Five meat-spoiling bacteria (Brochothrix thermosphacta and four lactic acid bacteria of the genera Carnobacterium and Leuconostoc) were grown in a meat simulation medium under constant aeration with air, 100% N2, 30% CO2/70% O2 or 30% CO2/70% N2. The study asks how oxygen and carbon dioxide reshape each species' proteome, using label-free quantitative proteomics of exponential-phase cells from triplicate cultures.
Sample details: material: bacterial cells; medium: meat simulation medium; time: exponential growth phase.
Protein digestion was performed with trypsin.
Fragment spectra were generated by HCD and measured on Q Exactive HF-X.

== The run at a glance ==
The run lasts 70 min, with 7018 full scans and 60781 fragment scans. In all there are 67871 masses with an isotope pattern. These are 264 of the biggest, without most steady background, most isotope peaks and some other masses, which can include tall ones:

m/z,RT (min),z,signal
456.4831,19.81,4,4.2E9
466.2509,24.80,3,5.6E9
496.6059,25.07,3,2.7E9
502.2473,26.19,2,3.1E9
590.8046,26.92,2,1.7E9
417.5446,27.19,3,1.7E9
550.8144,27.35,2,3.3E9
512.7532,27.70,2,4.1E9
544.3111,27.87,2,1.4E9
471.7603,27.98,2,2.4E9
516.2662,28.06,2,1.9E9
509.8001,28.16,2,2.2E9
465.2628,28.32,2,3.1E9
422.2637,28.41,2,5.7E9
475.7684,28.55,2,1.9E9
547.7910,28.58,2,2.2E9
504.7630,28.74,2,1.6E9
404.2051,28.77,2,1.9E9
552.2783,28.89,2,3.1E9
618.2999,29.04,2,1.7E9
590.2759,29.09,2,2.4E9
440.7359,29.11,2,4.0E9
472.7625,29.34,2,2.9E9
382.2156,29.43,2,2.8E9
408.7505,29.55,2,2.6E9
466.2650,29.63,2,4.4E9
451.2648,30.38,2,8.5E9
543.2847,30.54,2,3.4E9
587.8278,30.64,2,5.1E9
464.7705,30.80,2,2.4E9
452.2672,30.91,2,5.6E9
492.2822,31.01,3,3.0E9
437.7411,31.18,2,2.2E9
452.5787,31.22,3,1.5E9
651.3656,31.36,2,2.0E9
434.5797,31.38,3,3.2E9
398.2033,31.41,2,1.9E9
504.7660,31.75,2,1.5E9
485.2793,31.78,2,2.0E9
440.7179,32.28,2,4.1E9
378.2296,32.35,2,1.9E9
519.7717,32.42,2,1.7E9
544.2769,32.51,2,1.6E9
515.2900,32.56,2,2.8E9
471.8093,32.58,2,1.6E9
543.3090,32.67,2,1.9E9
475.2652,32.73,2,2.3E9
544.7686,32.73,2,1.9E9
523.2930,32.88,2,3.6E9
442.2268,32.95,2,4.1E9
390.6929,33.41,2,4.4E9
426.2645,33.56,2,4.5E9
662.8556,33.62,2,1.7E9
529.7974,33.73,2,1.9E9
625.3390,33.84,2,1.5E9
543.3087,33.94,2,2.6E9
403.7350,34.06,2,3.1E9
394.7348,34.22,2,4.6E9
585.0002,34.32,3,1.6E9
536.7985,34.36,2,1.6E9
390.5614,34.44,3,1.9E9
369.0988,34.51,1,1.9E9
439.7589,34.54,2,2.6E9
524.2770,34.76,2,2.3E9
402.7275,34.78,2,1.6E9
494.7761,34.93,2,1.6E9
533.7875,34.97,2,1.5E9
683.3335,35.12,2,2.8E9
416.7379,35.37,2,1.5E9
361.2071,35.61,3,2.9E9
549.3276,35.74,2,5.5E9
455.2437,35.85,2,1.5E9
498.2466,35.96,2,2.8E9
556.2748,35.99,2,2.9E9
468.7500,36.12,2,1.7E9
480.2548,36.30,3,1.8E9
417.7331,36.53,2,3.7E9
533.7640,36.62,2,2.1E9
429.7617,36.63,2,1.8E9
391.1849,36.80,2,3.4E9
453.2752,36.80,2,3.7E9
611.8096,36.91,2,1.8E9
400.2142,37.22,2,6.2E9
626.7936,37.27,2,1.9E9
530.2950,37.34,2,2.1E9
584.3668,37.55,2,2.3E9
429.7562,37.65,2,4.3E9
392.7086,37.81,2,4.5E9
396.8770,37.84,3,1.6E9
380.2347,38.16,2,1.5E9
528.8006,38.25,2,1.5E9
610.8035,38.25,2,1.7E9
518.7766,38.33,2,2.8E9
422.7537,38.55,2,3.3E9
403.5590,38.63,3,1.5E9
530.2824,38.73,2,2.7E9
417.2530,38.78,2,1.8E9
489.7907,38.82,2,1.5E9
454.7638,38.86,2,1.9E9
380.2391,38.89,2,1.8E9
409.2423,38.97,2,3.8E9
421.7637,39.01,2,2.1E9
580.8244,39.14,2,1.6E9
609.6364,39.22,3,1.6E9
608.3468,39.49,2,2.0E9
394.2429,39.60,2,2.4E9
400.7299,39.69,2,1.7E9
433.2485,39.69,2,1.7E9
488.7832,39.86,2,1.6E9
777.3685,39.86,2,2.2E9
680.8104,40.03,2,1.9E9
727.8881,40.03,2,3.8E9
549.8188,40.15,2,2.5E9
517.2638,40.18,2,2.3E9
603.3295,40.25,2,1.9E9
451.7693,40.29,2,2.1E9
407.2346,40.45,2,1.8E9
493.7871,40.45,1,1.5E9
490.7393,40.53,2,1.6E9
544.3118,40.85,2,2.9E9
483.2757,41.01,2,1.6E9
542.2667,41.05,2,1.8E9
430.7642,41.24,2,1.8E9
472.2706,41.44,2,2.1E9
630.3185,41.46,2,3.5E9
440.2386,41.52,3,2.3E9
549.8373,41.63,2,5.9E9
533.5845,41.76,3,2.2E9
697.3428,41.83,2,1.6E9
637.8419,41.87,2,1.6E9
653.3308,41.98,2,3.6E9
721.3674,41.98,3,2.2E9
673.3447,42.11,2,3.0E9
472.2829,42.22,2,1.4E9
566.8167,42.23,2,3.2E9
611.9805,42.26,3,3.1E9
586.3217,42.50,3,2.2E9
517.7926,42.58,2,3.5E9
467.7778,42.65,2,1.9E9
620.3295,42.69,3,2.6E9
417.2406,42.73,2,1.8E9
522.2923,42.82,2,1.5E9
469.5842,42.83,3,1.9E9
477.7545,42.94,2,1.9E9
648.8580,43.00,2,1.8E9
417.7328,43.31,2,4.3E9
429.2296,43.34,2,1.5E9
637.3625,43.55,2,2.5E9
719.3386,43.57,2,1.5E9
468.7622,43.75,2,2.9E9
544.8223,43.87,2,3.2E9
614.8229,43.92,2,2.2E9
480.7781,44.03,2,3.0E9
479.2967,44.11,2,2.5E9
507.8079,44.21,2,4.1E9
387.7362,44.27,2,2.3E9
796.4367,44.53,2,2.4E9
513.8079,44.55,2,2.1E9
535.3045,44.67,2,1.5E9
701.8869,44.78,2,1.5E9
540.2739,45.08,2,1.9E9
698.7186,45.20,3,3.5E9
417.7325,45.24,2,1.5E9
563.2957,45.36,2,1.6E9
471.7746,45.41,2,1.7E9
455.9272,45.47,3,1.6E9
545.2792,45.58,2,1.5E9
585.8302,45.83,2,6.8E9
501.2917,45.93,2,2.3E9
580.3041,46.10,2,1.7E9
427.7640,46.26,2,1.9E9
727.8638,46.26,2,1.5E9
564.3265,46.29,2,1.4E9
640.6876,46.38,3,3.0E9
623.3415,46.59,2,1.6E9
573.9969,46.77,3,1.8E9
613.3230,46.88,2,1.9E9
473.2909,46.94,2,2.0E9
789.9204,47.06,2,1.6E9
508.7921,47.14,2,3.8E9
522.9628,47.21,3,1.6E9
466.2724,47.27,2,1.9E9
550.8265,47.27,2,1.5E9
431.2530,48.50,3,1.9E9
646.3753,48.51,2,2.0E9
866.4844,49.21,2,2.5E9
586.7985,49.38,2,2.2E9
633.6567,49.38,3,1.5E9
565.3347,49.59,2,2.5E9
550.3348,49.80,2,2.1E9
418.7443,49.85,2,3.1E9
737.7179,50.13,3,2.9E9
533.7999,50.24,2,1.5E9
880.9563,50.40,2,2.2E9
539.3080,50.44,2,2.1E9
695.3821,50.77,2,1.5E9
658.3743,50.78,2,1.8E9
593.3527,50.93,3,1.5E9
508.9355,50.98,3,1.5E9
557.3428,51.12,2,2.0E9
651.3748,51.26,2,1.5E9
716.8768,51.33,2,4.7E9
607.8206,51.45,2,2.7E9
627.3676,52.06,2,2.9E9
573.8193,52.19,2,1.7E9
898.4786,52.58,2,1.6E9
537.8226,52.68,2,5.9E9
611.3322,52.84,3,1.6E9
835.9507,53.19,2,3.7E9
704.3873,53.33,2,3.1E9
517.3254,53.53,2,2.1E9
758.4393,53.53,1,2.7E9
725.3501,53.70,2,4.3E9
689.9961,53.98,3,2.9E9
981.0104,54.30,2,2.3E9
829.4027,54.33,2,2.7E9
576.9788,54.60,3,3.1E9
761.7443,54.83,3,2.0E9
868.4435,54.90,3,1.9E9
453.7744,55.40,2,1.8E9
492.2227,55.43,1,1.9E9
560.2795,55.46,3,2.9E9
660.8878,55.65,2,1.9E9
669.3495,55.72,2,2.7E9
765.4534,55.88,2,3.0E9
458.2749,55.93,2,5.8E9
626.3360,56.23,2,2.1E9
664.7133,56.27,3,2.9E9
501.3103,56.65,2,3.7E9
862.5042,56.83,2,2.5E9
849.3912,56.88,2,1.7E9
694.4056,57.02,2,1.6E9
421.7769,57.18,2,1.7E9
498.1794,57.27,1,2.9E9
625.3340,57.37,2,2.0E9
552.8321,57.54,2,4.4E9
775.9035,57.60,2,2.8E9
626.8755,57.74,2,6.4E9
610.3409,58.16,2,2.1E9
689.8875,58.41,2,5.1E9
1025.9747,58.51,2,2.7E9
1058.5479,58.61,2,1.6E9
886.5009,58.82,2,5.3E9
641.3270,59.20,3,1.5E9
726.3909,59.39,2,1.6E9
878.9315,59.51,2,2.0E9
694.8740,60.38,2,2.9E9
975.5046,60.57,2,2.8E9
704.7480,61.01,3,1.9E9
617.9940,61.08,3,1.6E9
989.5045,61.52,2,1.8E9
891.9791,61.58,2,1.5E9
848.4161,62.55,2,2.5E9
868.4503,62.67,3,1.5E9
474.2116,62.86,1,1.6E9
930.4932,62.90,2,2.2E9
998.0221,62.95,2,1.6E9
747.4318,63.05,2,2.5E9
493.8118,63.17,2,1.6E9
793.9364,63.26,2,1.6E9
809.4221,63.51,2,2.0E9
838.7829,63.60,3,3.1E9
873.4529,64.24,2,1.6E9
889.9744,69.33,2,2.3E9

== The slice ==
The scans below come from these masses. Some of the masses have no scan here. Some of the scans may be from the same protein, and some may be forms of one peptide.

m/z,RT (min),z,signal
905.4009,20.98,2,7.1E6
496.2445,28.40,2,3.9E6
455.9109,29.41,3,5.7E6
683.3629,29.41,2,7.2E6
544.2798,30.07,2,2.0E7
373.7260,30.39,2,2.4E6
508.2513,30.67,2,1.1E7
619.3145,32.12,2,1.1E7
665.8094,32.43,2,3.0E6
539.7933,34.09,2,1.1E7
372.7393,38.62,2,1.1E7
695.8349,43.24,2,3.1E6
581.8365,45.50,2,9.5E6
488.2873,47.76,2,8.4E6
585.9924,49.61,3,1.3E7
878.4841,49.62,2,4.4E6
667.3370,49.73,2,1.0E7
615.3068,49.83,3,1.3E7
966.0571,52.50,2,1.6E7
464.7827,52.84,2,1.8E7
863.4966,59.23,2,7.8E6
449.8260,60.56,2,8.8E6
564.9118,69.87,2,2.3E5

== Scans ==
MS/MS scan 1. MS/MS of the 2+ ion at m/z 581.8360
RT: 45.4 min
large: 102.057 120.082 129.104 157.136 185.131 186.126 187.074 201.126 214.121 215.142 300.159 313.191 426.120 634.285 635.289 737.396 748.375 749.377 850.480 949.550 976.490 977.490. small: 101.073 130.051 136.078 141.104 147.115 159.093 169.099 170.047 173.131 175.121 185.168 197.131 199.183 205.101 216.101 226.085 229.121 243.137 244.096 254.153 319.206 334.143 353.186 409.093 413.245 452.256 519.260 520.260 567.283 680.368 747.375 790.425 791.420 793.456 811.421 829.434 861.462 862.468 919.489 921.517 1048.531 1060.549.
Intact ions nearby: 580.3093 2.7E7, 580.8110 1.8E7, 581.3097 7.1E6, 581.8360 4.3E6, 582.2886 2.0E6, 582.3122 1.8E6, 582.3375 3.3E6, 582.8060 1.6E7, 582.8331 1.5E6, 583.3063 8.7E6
Rank 1: NVVLSTMVATK, highly likely
From: PBP1A family penicillin-binding protein (KIJ07_06475, A0ABS7V4T8)
Assigned peaks:
ion	m/z
y1+	147.115
y7+	737.396
y8+	850.480
y9+	949.550
b2+	214.121
b3+	313.191
y1-H2O+	129.104
a2+	186.126
Looks chimeric with: AIDLIDEAGSR, 2+, precursor 580.31. Ions: y1+ 175.121, b2+ 185.131, b3+ 300.159, b4+ 413.245, y5+ 519.260, y6+ 634.285, y7+ 747.375

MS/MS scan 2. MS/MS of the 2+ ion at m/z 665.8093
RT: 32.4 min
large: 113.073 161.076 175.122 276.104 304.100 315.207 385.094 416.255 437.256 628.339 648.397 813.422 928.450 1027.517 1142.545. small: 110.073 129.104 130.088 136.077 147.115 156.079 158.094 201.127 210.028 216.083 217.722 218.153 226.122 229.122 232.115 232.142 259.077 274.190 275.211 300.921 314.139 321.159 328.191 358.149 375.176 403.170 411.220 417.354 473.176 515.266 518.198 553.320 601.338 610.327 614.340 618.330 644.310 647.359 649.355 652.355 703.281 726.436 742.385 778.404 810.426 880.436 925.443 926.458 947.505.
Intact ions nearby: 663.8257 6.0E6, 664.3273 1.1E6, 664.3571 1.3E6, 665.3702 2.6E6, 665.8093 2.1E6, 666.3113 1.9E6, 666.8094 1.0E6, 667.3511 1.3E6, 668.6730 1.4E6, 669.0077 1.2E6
Rank 1: no confident match

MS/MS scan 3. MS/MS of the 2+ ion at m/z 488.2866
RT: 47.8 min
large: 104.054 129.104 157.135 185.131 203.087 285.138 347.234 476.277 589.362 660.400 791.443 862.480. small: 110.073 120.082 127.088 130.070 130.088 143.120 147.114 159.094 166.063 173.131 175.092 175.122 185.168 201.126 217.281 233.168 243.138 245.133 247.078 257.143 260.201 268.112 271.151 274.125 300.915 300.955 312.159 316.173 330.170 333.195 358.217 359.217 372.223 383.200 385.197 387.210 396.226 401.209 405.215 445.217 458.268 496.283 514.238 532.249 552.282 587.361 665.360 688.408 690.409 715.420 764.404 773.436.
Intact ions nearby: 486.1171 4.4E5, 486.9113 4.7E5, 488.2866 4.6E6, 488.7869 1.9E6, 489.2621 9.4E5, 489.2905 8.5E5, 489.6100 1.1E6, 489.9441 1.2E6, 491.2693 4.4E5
Rank 1: LAMAIESLK, almost certain
From: ATP-binding protein (KII88_04700, A0AB35FZL9)
Assigned peaks:
ion	m/z
y1+	147.114
y2+	260.201
y3+	347.234
y4+	476.277
y5+	589.362
y6+	660.400
y7+	791.443
y7++	396.226
y8+	862.480
b2+	185.131
b3+	316.173
b4+	387.210
y1-H2O+	129.104
y1-NH3+	130.088
y4-H2O+	458.268
y7-H2O+	773.436
a2+	157.135
a4+	359.217
internal SL-CO	173.131
internal AM-CO	175.092
internal SL	201.126
internal AM	203.087
internal IE	243.138
internal AMA	274.125
internal IES-H2O	312.159
internal IES	330.170
internal AIES	401.209
internal MAIE	445.217
Imm-M	104.054

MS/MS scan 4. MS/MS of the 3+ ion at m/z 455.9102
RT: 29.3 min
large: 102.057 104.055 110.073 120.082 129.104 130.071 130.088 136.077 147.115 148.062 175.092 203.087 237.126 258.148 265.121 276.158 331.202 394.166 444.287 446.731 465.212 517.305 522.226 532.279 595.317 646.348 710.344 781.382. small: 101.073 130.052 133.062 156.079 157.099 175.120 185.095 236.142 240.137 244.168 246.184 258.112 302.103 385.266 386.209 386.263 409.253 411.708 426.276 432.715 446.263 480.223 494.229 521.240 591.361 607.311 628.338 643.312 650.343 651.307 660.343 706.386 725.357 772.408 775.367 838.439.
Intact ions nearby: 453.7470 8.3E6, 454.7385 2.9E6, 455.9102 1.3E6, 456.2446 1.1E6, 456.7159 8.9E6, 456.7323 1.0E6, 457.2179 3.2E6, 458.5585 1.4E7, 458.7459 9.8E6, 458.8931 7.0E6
Rank 1: KLTTFDQEQQK, almost certain
From: ATP-binding protein (KII88_04700, A0AB35FZL9)
Assigned peaks:
ion	m/z
y1+	147.115
y4+	532.279
y5+	660.343
y6+	775.367
b4+	444.287
b5+	591.361
b6+	706.386
y1-H2O+	129.104
y1-NH3+	130.088
y2-NH3+	258.148
y3-NH3+	386.209
y5-NH3+	643.312
b4-H2O+	426.276
Imm-Q	101.073
Imm-E	102.057
Imm-F	120.082
Looks chimeric with: MADGEYVK, 2+, precursor 456.72. Ions: b2+ 203.087, y2+ 246.184, y3+ 409.253, y5+ 595.317, y6+ 710.344, y7+ 781.382

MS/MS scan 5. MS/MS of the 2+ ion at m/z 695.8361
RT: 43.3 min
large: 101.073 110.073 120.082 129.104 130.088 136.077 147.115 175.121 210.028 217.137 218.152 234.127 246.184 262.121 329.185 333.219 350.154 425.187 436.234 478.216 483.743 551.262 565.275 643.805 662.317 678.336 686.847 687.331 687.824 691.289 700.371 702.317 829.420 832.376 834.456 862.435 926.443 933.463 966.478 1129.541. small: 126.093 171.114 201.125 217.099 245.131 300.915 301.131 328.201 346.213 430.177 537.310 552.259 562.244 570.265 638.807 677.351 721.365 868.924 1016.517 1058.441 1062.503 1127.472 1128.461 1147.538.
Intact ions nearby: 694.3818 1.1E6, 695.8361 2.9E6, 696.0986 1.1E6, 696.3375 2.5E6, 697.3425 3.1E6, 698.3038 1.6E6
Rank 1: NFYHEYGFSVK, almost certain
From: PBP1A family penicillin-binding protein (KIJ07_06475, A0ABS7V4T8)
Assigned peaks:
ion	m/z
y1+	147.115
y2+	246.184
y3+	333.219
y5+	537.310
y6+	700.371
y7+	829.420
y8+	966.478
y8++	483.743
y9+	1129.541
y9++	565.275
y10++	638.807
b2+	262.121
b3+	425.187
b4+	562.244
b5+	691.289
b8+	1058.441
y1-H2O+	129.104
y1-NH3+	130.088
b9-H2O+	1127.472
b9-NH3+	1128.461
a2+	234.127
internal YH	301.131
internal YHE	430.177
Imm-H	110.073
Imm-F	120.082
Imm-Y	136.077

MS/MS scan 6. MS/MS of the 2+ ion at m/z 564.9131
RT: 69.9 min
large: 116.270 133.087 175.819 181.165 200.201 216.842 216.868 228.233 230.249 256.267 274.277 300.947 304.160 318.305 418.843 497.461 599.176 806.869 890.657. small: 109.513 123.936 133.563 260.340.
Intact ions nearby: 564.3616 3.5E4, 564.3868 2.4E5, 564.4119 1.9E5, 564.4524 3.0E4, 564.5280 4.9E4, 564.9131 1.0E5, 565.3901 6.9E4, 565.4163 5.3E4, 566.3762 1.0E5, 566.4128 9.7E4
Rank 1: no confident match

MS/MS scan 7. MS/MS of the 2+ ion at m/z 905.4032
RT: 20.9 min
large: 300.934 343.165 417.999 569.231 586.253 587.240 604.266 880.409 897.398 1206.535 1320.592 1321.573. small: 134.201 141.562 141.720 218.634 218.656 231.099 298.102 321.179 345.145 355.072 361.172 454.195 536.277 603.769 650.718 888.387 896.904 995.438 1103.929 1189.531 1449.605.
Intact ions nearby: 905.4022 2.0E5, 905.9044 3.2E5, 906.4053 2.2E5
Rank 1: TGTTENPNDTENSQSSK, highly likely
From: PBP1A family penicillin-binding protein (KIJ07_06475, A0ABS7V4T8)
Assigned peaks:
ion	m/z
y3+	321.179
y5+	536.277
y8+	880.409
y9+	995.438
y11+	1206.535
y11++	603.769
y12+	1320.592
y13+	1449.605
b4+	361.172
b6+	604.266
y11-NH3+	1189.531
b4-H2O+	343.165
b6-H2O+	586.253
b6-NH3+	587.240
internal TE	231.099
internal TEN	345.145

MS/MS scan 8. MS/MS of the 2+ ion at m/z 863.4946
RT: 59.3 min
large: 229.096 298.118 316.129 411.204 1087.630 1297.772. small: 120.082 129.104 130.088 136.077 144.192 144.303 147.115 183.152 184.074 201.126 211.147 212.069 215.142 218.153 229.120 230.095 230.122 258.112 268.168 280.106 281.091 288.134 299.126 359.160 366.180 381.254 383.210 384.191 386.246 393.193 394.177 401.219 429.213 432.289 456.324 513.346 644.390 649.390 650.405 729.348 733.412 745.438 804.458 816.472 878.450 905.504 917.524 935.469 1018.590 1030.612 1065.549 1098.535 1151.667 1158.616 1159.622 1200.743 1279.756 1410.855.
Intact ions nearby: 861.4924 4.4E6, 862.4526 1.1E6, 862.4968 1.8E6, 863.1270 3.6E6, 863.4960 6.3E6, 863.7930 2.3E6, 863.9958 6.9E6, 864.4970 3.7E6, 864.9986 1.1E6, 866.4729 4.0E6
Rank 1: NNSLPLGLTATMGPLVK, almost certain
From: PBP1A family penicillin-binding protein (KIJ07_06475, A0ABS7V4T8)
Assigned peaks:
ion	m/z
y1+	147.115
y4+	456.324
y5+	513.346
y6+	644.390
y7+	745.438
y8+	816.472
y9+	917.524
y10+	1030.612
y11+	1087.630
y13+	1297.772
y13++	649.390
y14+	1410.855
b2+	229.096
b3+	316.129
b4+	429.213
y1-H2O+	129.104
y1-NH3+	130.088
y13-H2O+	1279.756
b2-NH3+	212.069
b3-H2O+	298.118
b4-H2O+	411.204
a3+	288.134
a4+	401.219
internal LP-CO	183.152
internal SL	201.126
internal LP	211.147
internal LT	215.142
internal PLG	268.168
internal LPLG	381.254

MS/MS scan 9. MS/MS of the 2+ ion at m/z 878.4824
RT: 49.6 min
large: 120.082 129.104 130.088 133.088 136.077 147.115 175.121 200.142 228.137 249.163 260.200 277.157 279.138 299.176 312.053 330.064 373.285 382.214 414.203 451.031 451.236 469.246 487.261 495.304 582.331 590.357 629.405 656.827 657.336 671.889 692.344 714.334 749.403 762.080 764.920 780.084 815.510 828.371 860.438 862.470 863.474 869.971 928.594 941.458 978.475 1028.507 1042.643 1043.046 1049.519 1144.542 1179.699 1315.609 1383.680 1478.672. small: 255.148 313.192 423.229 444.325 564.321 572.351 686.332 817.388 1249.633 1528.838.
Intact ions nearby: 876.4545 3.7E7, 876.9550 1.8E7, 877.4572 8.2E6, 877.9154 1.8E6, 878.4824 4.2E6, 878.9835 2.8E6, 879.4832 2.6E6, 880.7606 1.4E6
Rank 1: NIADYHNLSVGQAILK, almost certain
From: ATP-binding protein (KII88_04700, A0AB35FZL9)
Assigned peaks:
ion	m/z
y1+	147.115
y2+	260.200
y3+	373.285
y4+	444.325
y6+	629.405
y8+	815.510
y9+	928.594
y10+	1042.643
y11+	1179.699
y11++	590.357
y12++	671.889
y14+	1528.838
y14++	764.920
b2+	228.137
b3+	299.176
b4+	414.203
b6+	714.334
b7+	828.371
b8+	941.458
b12++	656.827
b13+	1383.680
b13++	692.344
y1-H2O+	129.104
y1-NH3+	130.088
a2+	200.142
a6+	686.332
prec-NH3++	869.971
internal QAI	313.192
Imm-Y	136.077

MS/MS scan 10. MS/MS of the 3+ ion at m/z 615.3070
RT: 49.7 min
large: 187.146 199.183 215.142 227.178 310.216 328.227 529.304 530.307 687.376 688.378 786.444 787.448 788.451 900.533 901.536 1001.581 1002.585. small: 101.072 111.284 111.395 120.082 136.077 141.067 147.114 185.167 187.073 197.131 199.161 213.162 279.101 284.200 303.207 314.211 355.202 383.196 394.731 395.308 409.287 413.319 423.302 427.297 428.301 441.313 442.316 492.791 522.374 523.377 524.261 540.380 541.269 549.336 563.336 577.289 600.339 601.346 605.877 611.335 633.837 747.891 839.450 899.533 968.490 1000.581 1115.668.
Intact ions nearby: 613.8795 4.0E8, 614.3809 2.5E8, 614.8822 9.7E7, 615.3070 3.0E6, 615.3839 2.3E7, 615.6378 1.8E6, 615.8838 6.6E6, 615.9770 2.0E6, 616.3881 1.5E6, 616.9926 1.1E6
Rank 1: ADYDLLGQEIDHEAVR, highly likely
From: ATP-binding protein (KII88_04700, A0AB35FZL9)
Assigned peaks:
ion	m/z
y5+	611.335
y7+	839.450
y8+	968.490
y10++	577.289
y11++	633.837
y13++	747.891
b2+	187.073
Imm-Q	101.072
Imm-Y	136.077
Looks chimeric with: LITLVSAPEGVK, 2+, precursor 613.88. Ions: y1+ 147.114, b2+ 227.178, y3+ 303.207, b3+ 328.227, b4+ 441.313, y5+ 529.304, b5+ 540.380, y6+ 600.339, y7+ 687.376, y8+ 786.444, y9+ 899.533, y10+ 1000.581

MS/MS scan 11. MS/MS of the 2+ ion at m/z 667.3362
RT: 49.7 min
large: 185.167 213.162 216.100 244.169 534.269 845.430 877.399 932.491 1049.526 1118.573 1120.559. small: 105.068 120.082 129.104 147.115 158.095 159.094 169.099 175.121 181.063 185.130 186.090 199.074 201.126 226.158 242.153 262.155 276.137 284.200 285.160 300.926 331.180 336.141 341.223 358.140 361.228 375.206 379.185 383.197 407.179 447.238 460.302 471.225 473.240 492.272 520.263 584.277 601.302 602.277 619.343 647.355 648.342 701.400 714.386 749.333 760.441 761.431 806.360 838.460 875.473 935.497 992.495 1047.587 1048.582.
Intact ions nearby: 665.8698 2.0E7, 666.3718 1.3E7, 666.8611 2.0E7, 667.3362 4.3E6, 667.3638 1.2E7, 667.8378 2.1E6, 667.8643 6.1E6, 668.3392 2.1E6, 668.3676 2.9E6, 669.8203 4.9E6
Rank 1: SQWGDLLSGQSR, almost certain
From: ATP-binding protein (KII88_04700, A0AB35FZL9)
Assigned peaks:
ion	m/z
y1+	175.121
y2+	262.155
y4+	447.238
y5+	534.269
y6+	647.355
y7+	760.441
y8+	875.473
y9+	932.491
y10+	1118.573
b2+	216.100
y1-NH3+	158.095
b2-NH3+	199.074
Imm-W	159.094
Looks chimeric with: VIAGFMIQGGDPK, 2+, precursor 666.86. Ions: y1+ 147.115, b2+ 213.162, y2+ 244.169, b3+ 284.200, b4+ 341.223, y5+ 473.240, y6+ 601.302, y7+ 714.386, y8+ 845.430, y9+ 992.495, y10+ 1049.526, y11+ 1120.559

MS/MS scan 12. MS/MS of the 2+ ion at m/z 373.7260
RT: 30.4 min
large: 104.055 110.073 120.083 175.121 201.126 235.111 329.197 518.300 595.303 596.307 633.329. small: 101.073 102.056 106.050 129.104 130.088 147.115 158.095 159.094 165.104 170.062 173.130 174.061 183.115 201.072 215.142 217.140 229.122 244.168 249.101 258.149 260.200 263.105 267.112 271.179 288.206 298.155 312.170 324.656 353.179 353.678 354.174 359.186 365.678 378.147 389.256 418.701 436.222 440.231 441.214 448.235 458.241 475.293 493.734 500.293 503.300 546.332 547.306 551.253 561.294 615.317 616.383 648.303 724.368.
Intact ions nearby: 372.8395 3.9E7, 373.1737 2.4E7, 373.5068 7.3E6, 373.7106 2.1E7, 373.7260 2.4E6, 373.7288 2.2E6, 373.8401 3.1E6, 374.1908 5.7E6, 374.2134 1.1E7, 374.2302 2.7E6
Rank 1: LSASQLK, highly likely
From: PBP1A family penicillin-binding protein (KIJ07_06475, A0ABS7V4T8)
Assigned peaks:
ion	m/z
y1+	147.115
y2+	260.200
y4+	475.293
y5+	546.332
b2+	201.126
y1-H2O+	129.104
y1-NH3+	130.088
b2-H2O+	183.115
a2+	173.130
a3+	244.168
Imm-Q	101.073

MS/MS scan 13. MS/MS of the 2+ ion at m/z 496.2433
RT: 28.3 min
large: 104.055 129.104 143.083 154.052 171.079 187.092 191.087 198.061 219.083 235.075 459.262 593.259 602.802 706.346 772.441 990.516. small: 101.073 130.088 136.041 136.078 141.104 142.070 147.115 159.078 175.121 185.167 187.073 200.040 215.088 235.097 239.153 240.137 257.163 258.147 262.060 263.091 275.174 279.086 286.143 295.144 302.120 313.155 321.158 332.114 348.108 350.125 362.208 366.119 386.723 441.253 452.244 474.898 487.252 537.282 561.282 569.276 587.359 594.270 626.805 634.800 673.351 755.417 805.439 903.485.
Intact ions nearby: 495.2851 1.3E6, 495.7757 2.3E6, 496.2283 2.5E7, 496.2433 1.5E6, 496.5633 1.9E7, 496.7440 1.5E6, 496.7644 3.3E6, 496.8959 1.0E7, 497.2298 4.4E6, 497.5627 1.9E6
Rank 1: DAVISSEDR, highly likely
From: PBP1A family penicillin-binding protein (KIJ07_06475, A0ABS7V4T8)
Assigned peaks:
ion	m/z
y1+	175.121
y5+	593.259
y6+	706.346
b2+	187.073
b3+	286.143
a2+	159.078
a3+	258.147
Looks chimeric with: SMM[Oxidation]MSMGQKPSQK, 3+, precursor 496.23. Ions: y1+ 147.115, b2+ 219.083, y2+ 275.174, y3+ 362.208, b3+ 366.119, y4+ 459.262, y5+ 587.359, y7+ 772.441, y8+ 903.485, y9+ 990.516

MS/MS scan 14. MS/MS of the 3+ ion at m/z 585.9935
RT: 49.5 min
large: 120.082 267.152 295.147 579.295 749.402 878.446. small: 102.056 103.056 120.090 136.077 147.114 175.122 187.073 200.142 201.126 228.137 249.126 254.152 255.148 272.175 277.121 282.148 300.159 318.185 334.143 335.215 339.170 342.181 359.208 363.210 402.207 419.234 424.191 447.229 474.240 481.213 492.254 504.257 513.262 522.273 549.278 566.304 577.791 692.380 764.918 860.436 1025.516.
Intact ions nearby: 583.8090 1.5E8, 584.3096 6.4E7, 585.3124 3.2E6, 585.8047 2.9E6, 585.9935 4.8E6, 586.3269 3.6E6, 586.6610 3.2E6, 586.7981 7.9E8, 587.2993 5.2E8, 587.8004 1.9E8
Same neutral mass as scan 9, at another charge and at about the same time. Recurring here: scan 9's b2+, y1+ and y14++.
Rank 1: NIADYHNLSVGQAILK, about even
From: ATP-binding protein (KII88_04700, A0AB35FZL9), if the peptide is right
Assigned peaks:
ion	m/z
y1+	147.114
y14++	764.918
b2+	228.137
b3-NH3+	282.148
a2+	200.142
Imm-Y	136.077

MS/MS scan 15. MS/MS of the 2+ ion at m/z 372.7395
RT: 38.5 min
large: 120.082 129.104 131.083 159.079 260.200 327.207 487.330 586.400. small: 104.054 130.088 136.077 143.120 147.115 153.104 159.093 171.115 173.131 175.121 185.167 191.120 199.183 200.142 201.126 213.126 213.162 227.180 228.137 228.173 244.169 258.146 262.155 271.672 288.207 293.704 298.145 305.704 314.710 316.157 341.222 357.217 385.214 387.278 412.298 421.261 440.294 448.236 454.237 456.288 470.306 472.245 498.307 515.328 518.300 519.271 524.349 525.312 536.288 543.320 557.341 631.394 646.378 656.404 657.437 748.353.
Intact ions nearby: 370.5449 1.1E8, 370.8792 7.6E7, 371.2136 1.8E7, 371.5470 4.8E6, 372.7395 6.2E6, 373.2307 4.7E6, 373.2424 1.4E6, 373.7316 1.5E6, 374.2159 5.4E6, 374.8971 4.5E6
Rank 1: SAVLNLK, less likely / SAVLNIK, less likely
I/L variants: identical fragment masses.
From: PBP1A family penicillin-binding protein (KIJ07_06475, A0ABS7V4T8), if the peptide is right
Assigned peaks (first sequence):
ion	m/z
y1+	147.115
y2+	260.200
y4+	487.330
y4++	244.169
y5+	586.400
y5++	293.704
y6+	657.437
b2+	159.079
b3+	258.146
y1-H2O+	129.104
y1-NH3+	130.088
y3-NH3+	357.217
y4-NH3+	470.306
a2+	131.083
internal AV-CO	143.120
internal AV	171.115
internal VL-CO	185.167
internal LN-CO	200.142
internal VL	213.162
internal LN	228.137
internal VLN	327.207
internal LNL	341.222
internal VLNL	440.294

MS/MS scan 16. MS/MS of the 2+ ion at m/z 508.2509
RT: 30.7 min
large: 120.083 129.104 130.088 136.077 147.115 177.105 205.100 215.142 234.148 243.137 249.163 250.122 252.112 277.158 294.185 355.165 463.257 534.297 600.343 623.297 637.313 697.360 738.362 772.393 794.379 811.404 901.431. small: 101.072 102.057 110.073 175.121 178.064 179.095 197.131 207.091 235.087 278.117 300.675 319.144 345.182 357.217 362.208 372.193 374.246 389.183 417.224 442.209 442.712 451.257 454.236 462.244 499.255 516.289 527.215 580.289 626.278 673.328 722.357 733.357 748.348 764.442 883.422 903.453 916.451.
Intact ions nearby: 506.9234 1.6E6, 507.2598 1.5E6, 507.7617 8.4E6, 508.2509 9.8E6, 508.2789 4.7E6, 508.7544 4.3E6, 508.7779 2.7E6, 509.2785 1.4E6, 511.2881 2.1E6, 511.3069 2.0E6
Rank 1: GFNYATQSK, almost certain
From: PBP1A family penicillin-binding protein (KIJ07_06475, A0ABS7V4T8)
Assigned peaks:
ion	m/z
y1+	147.115
y2+	234.148
y3+	362.208
y4+	463.257
y5+	534.297
y6+	697.360
y7+	811.404
b2+	205.100
b3+	319.144
y1-H2O+	129.104
y1-NH3+	130.088
y3-NH3+	345.182
y5-H2O+	516.289
y7-NH3+	794.379
a2+	177.105
Imm-Q	101.072
Imm-F	120.083
Imm-Y	136.077

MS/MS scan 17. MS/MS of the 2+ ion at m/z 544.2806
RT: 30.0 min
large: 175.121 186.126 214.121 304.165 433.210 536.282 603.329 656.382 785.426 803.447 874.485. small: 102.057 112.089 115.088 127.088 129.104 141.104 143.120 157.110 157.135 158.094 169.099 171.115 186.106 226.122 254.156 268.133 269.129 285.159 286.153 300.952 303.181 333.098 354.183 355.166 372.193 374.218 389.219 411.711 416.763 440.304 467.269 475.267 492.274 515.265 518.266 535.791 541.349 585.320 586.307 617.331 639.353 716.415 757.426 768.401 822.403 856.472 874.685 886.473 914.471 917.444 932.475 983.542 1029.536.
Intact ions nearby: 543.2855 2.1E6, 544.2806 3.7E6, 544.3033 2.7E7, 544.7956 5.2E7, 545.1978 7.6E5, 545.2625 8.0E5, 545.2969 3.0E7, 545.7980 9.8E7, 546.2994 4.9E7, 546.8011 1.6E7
Rank 1: GIDNAVEGANK, highly likely
From: PBP1A family penicillin-binding protein (KIJ07_06475, A0ABS7V4T8)
Assigned peaks:
ion	m/z
y4+	389.219
y5+	518.266
y6+	617.331
y9+	917.444
b2+	171.115
y1-H2O+	129.104
y4-NH3+	372.193
b3-H2O+	268.133
a2+	143.120
Imm-E	102.057
Looks chimeric with: NVASLQTAQR, 2+, precursor 544.30. Ions: y1+ 175.121, b2+ 214.121, b3+ 285.159, y2+ 303.181, y3+ 374.218, y4+ 475.267, y5+ 603.329, y6+ 716.415, b8+ 785.426, y7+ 803.447, y8+ 874.485

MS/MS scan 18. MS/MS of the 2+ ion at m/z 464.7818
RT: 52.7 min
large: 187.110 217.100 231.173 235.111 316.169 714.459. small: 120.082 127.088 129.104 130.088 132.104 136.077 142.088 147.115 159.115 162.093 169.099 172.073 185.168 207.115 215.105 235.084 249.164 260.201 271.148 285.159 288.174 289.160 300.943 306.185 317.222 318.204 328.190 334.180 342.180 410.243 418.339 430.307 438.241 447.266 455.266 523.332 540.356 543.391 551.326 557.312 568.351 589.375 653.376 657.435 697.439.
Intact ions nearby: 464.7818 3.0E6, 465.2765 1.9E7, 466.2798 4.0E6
Rank 1: DVGNILGIK, almost certain
From: ATP-binding protein (KII88_04700, A0AB35FZL9)
Assigned peaks:
ion	m/z
y1+	147.115
y2+	260.201
y3+	317.222
y4+	430.307
y5+	543.391
y6+	657.435
y7+	714.459
b2+	215.105
y1-H2O+	129.104
y1-NH3+	130.088
y7-NH3+	697.439
a2+	187.110
internal GNI	285.159

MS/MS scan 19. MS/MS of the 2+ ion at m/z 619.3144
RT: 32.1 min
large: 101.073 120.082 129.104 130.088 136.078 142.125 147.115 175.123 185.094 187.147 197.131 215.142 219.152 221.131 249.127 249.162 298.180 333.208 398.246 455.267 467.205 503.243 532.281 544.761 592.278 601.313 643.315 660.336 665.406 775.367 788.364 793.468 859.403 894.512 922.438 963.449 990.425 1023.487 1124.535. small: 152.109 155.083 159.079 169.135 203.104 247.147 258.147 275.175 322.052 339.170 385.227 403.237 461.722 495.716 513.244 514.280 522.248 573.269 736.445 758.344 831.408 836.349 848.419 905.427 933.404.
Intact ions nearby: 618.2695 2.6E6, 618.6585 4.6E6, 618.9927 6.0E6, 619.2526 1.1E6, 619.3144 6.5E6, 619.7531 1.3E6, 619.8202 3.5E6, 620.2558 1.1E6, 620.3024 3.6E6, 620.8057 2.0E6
Relative to scan 4, this peptide measures about 128.09 Da lighter. The peaks in common include that scan's y1+, y4+, y5+ and y6+.
Rank 1: LTTFDQEQQK, almost certain
From: ATP-binding protein (KII88_04700, A0AB35FZL9)
Assigned peaks:
ion	m/z
y1+	147.115
y2+	275.175
y3+	403.237
y4+	532.281
y5+	660.336
y6+	775.367
y7+	922.438
y7++	461.722
y8+	1023.487
y9+	1124.535
b2+	215.142
b8+	963.449
y1-H2O+	129.104
y1-NH3+	130.088
y2-NH3+	258.147
y5-NH3+	643.315
y6-NH3+	758.344
y8-H2O++	503.243
b2-H2O+	197.131
b3-H2O+	298.180
a2+	187.147
internal TT-H2O	185.094
internal TT	203.104
internal TF-CO	221.131
internal TF	249.127
Imm-Q	101.073
Imm-F	120.082
Looks chimeric with: SVRDDSQATTGAPLGPGPK, 3+, precursor 618.66. Ions: y4+ 398.246, y5+ 455.267, b5+ 573.269, y7+ 665.406, y8+ 736.445, b7+ 788.364, y9+ 793.468, b8+ 859.403, y10+ 894.512

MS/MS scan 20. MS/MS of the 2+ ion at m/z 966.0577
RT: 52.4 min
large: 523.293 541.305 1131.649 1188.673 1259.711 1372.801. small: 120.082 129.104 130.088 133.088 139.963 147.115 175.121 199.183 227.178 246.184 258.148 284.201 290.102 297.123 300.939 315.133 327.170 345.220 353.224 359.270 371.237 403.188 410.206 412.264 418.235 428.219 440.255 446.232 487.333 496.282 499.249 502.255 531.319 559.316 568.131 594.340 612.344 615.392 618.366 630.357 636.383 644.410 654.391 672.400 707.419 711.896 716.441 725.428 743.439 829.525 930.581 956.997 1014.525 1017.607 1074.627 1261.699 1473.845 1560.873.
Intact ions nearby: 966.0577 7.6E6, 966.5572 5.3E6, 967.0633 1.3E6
Rank 1: LLGSSTIAGGGSTLTQQLVK, almost certain
From: PBP1A family penicillin-binding protein (KIJ07_06475, A0ABS7V4T8)
Assigned peaks:
ion	m/z
y1+	147.115
y2+	246.184
y3+	359.270
y4+	487.333
y5+	615.392
y6+	716.441
y7+	829.525
y8+	930.581
y9+	1017.607
y10+	1074.627
y11+	1131.649
y12+	1188.673
y13+	1259.711
y13++	630.357
y14+	1372.801
y15+	1473.845
y16+	1560.873
b2+	227.178
b3+	284.201
b4+	371.237
b6+	559.316
b7+	672.400
b8+	743.439
y1-H2O+	129.104
y1-NH3+	130.088
b4-H2O+	353.224
b5-H2O+	440.255
b6-H2O+	541.305
b7-H2O+	654.391
b8-H2O+	725.428
a2+	199.183
a6+	531.319
a7+	644.410
internal LGS	258.148

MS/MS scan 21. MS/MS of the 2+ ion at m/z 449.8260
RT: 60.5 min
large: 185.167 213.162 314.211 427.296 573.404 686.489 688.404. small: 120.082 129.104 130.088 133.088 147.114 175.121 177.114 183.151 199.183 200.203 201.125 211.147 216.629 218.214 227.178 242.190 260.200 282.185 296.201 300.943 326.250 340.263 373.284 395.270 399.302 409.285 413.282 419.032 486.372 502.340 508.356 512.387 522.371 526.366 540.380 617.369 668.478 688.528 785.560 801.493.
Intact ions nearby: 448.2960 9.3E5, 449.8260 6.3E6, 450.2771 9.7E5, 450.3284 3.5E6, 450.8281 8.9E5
Rank 1: LVLSLLLK, almost certain
From: ATP-binding protein (KII88_04700, A0AB35FZL9)
Assigned peaks:
ion	m/z
y1+	147.114
y2+	260.200
y3+	373.284
y4+	486.372
y5+	573.404
y6+	686.489
y7+	785.560
b2+	213.162
b3+	326.250
b4+	413.282
b5+	526.366
y1-H2O+	129.104
y1-NH3+	130.088
y2-H2O+	242.190
y6-H2O+	668.478
b4-H2O+	395.270
b5-H2O+	508.356
a2+	185.167
internal LL-CO	199.183
internal LS	201.125
internal LL	227.178
internal LSL-H2O	296.201
internal LSL	314.211
internal LLL	340.263
internal LSLL	427.296

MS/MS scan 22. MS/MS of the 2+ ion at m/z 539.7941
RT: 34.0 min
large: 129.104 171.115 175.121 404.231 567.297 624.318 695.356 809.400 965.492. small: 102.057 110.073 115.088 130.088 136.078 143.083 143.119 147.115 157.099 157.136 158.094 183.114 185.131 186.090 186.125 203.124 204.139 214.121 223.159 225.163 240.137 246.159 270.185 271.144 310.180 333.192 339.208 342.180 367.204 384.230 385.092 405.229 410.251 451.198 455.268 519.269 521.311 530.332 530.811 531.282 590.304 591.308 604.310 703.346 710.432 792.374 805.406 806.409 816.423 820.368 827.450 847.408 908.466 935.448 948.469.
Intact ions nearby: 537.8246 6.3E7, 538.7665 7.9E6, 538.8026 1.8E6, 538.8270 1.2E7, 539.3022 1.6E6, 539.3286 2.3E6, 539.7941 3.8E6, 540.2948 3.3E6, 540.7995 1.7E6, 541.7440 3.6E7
Rank 1: IGVNAGYASAR, almost certain
From: PBP1A family penicillin-binding protein (KIJ07_06475, A0ABS7V4T8)
Assigned peaks:
ion	m/z
y1+	175.121
y2+	246.159
y3+	333.192
y4+	404.231
y5+	567.297
y6+	624.318
y7+	695.356
y8+	809.400
y9+	908.466
y10+	965.492
b2+	171.115
b3+	270.185
b4+	384.230
b5+	455.268
y1-NH3+	158.094
y8-NH3+	792.374
y10-NH3+	948.469
b4-NH3+	367.204
a2+	143.119
prec-NH3++	531.282
internal GV-CO	129.104
internal GV	157.099
internal NA	186.090
internal VN-CO	186.125
internal VN	214.121
internal GVN	271.144
internal GVNA	342.180
Imm-Y	136.078

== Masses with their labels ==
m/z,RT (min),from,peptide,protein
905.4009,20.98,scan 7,TGTTENPNDTENSQSSK,PBP1A family penicillin-binding protein (A0ABS7V4T8)
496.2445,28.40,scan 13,DAVISSEDR,PBP1A family penicillin-binding protein (A0ABS7V4T8)
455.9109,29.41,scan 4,KLTTFDQEQQK,ATP-binding protein (A0AB35FZL9)
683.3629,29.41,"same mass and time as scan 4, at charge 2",KLTTFDQEQQK,ATP-binding protein (A0AB35FZL9)
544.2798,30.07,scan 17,GIDNAVEGANK,PBP1A family penicillin-binding protein (A0ABS7V4T8)
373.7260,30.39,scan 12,LSASQLK,PBP1A family penicillin-binding protein (A0ABS7V4T8)
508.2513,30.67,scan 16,GFNYATQSK,PBP1A family penicillin-binding protein (A0ABS7V4T8)
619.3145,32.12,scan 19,LTTFDQEQQK,ATP-binding protein (A0AB35FZL9)
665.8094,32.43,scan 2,not assigned,-
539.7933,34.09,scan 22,IGVNAGYASAR,PBP1A family penicillin-binding protein (A0ABS7V4T8)
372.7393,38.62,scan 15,SAVLNLK (only a guess),"PBP1A family penicillin-binding protein (A0ABS7V4T8), if the peptide is right"
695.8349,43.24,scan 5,NFYHEYGFSVK,PBP1A family penicillin-binding protein (A0ABS7V4T8)
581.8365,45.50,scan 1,NVVLSTMVATK,PBP1A family penicillin-binding protein (A0ABS7V4T8)
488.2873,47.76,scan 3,LAMAIESLK,ATP-binding protein (A0AB35FZL9)
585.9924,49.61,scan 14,NIADYHNLSVGQAILK (uncertain),"ATP-binding protein (A0AB35FZL9), if the peptide is right"
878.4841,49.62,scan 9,NIADYHNLSVGQAILK,ATP-binding protein (A0AB35FZL9)
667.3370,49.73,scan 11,SQWGDLLSGQSR,ATP-binding protein (A0AB35FZL9)
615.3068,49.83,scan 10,ADYDLLGQEIDHEAVR,ATP-binding protein (A0AB35FZL9)
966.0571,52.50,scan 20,LLGSSTIAGGGSTLTQQLVK,PBP1A family penicillin-binding protein (A0ABS7V4T8)
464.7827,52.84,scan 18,DVGNILGIK,ATP-binding protein (A0AB35FZL9)
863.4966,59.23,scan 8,NNSLPLGLTATMGPLVK,PBP1A family penicillin-binding protein (A0ABS7V4T8)
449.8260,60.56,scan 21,LVLSLLLK,ATP-binding protein (A0AB35FZL9)
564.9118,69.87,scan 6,not assigned,-

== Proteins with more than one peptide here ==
- Scans 1, 5, 7, 8, 12, 13, 16, 17, 20 and 22: 10 peptides of PBP1A family penicillin-binding protein (KIJ07_06475, A0ABS7V4T8). These scans cover residues 95-114, 128-147, 243-253, 255-261, 368-376, 449-459, 565-581, 606-622 and 665-675 of its 686 residues. Scan 15 may belong here too.
- Scans 3, 4, 9, 10, 11, 18, 19 and 21: 8 peptides of ATP-binding protein (KII88_04700, A0AB35FZL9). These scans cover residues 95-103, 111-119, 137-147, 177-204, 263-270 and 362-377 of its 404 residues. Scan 14 may belong here too.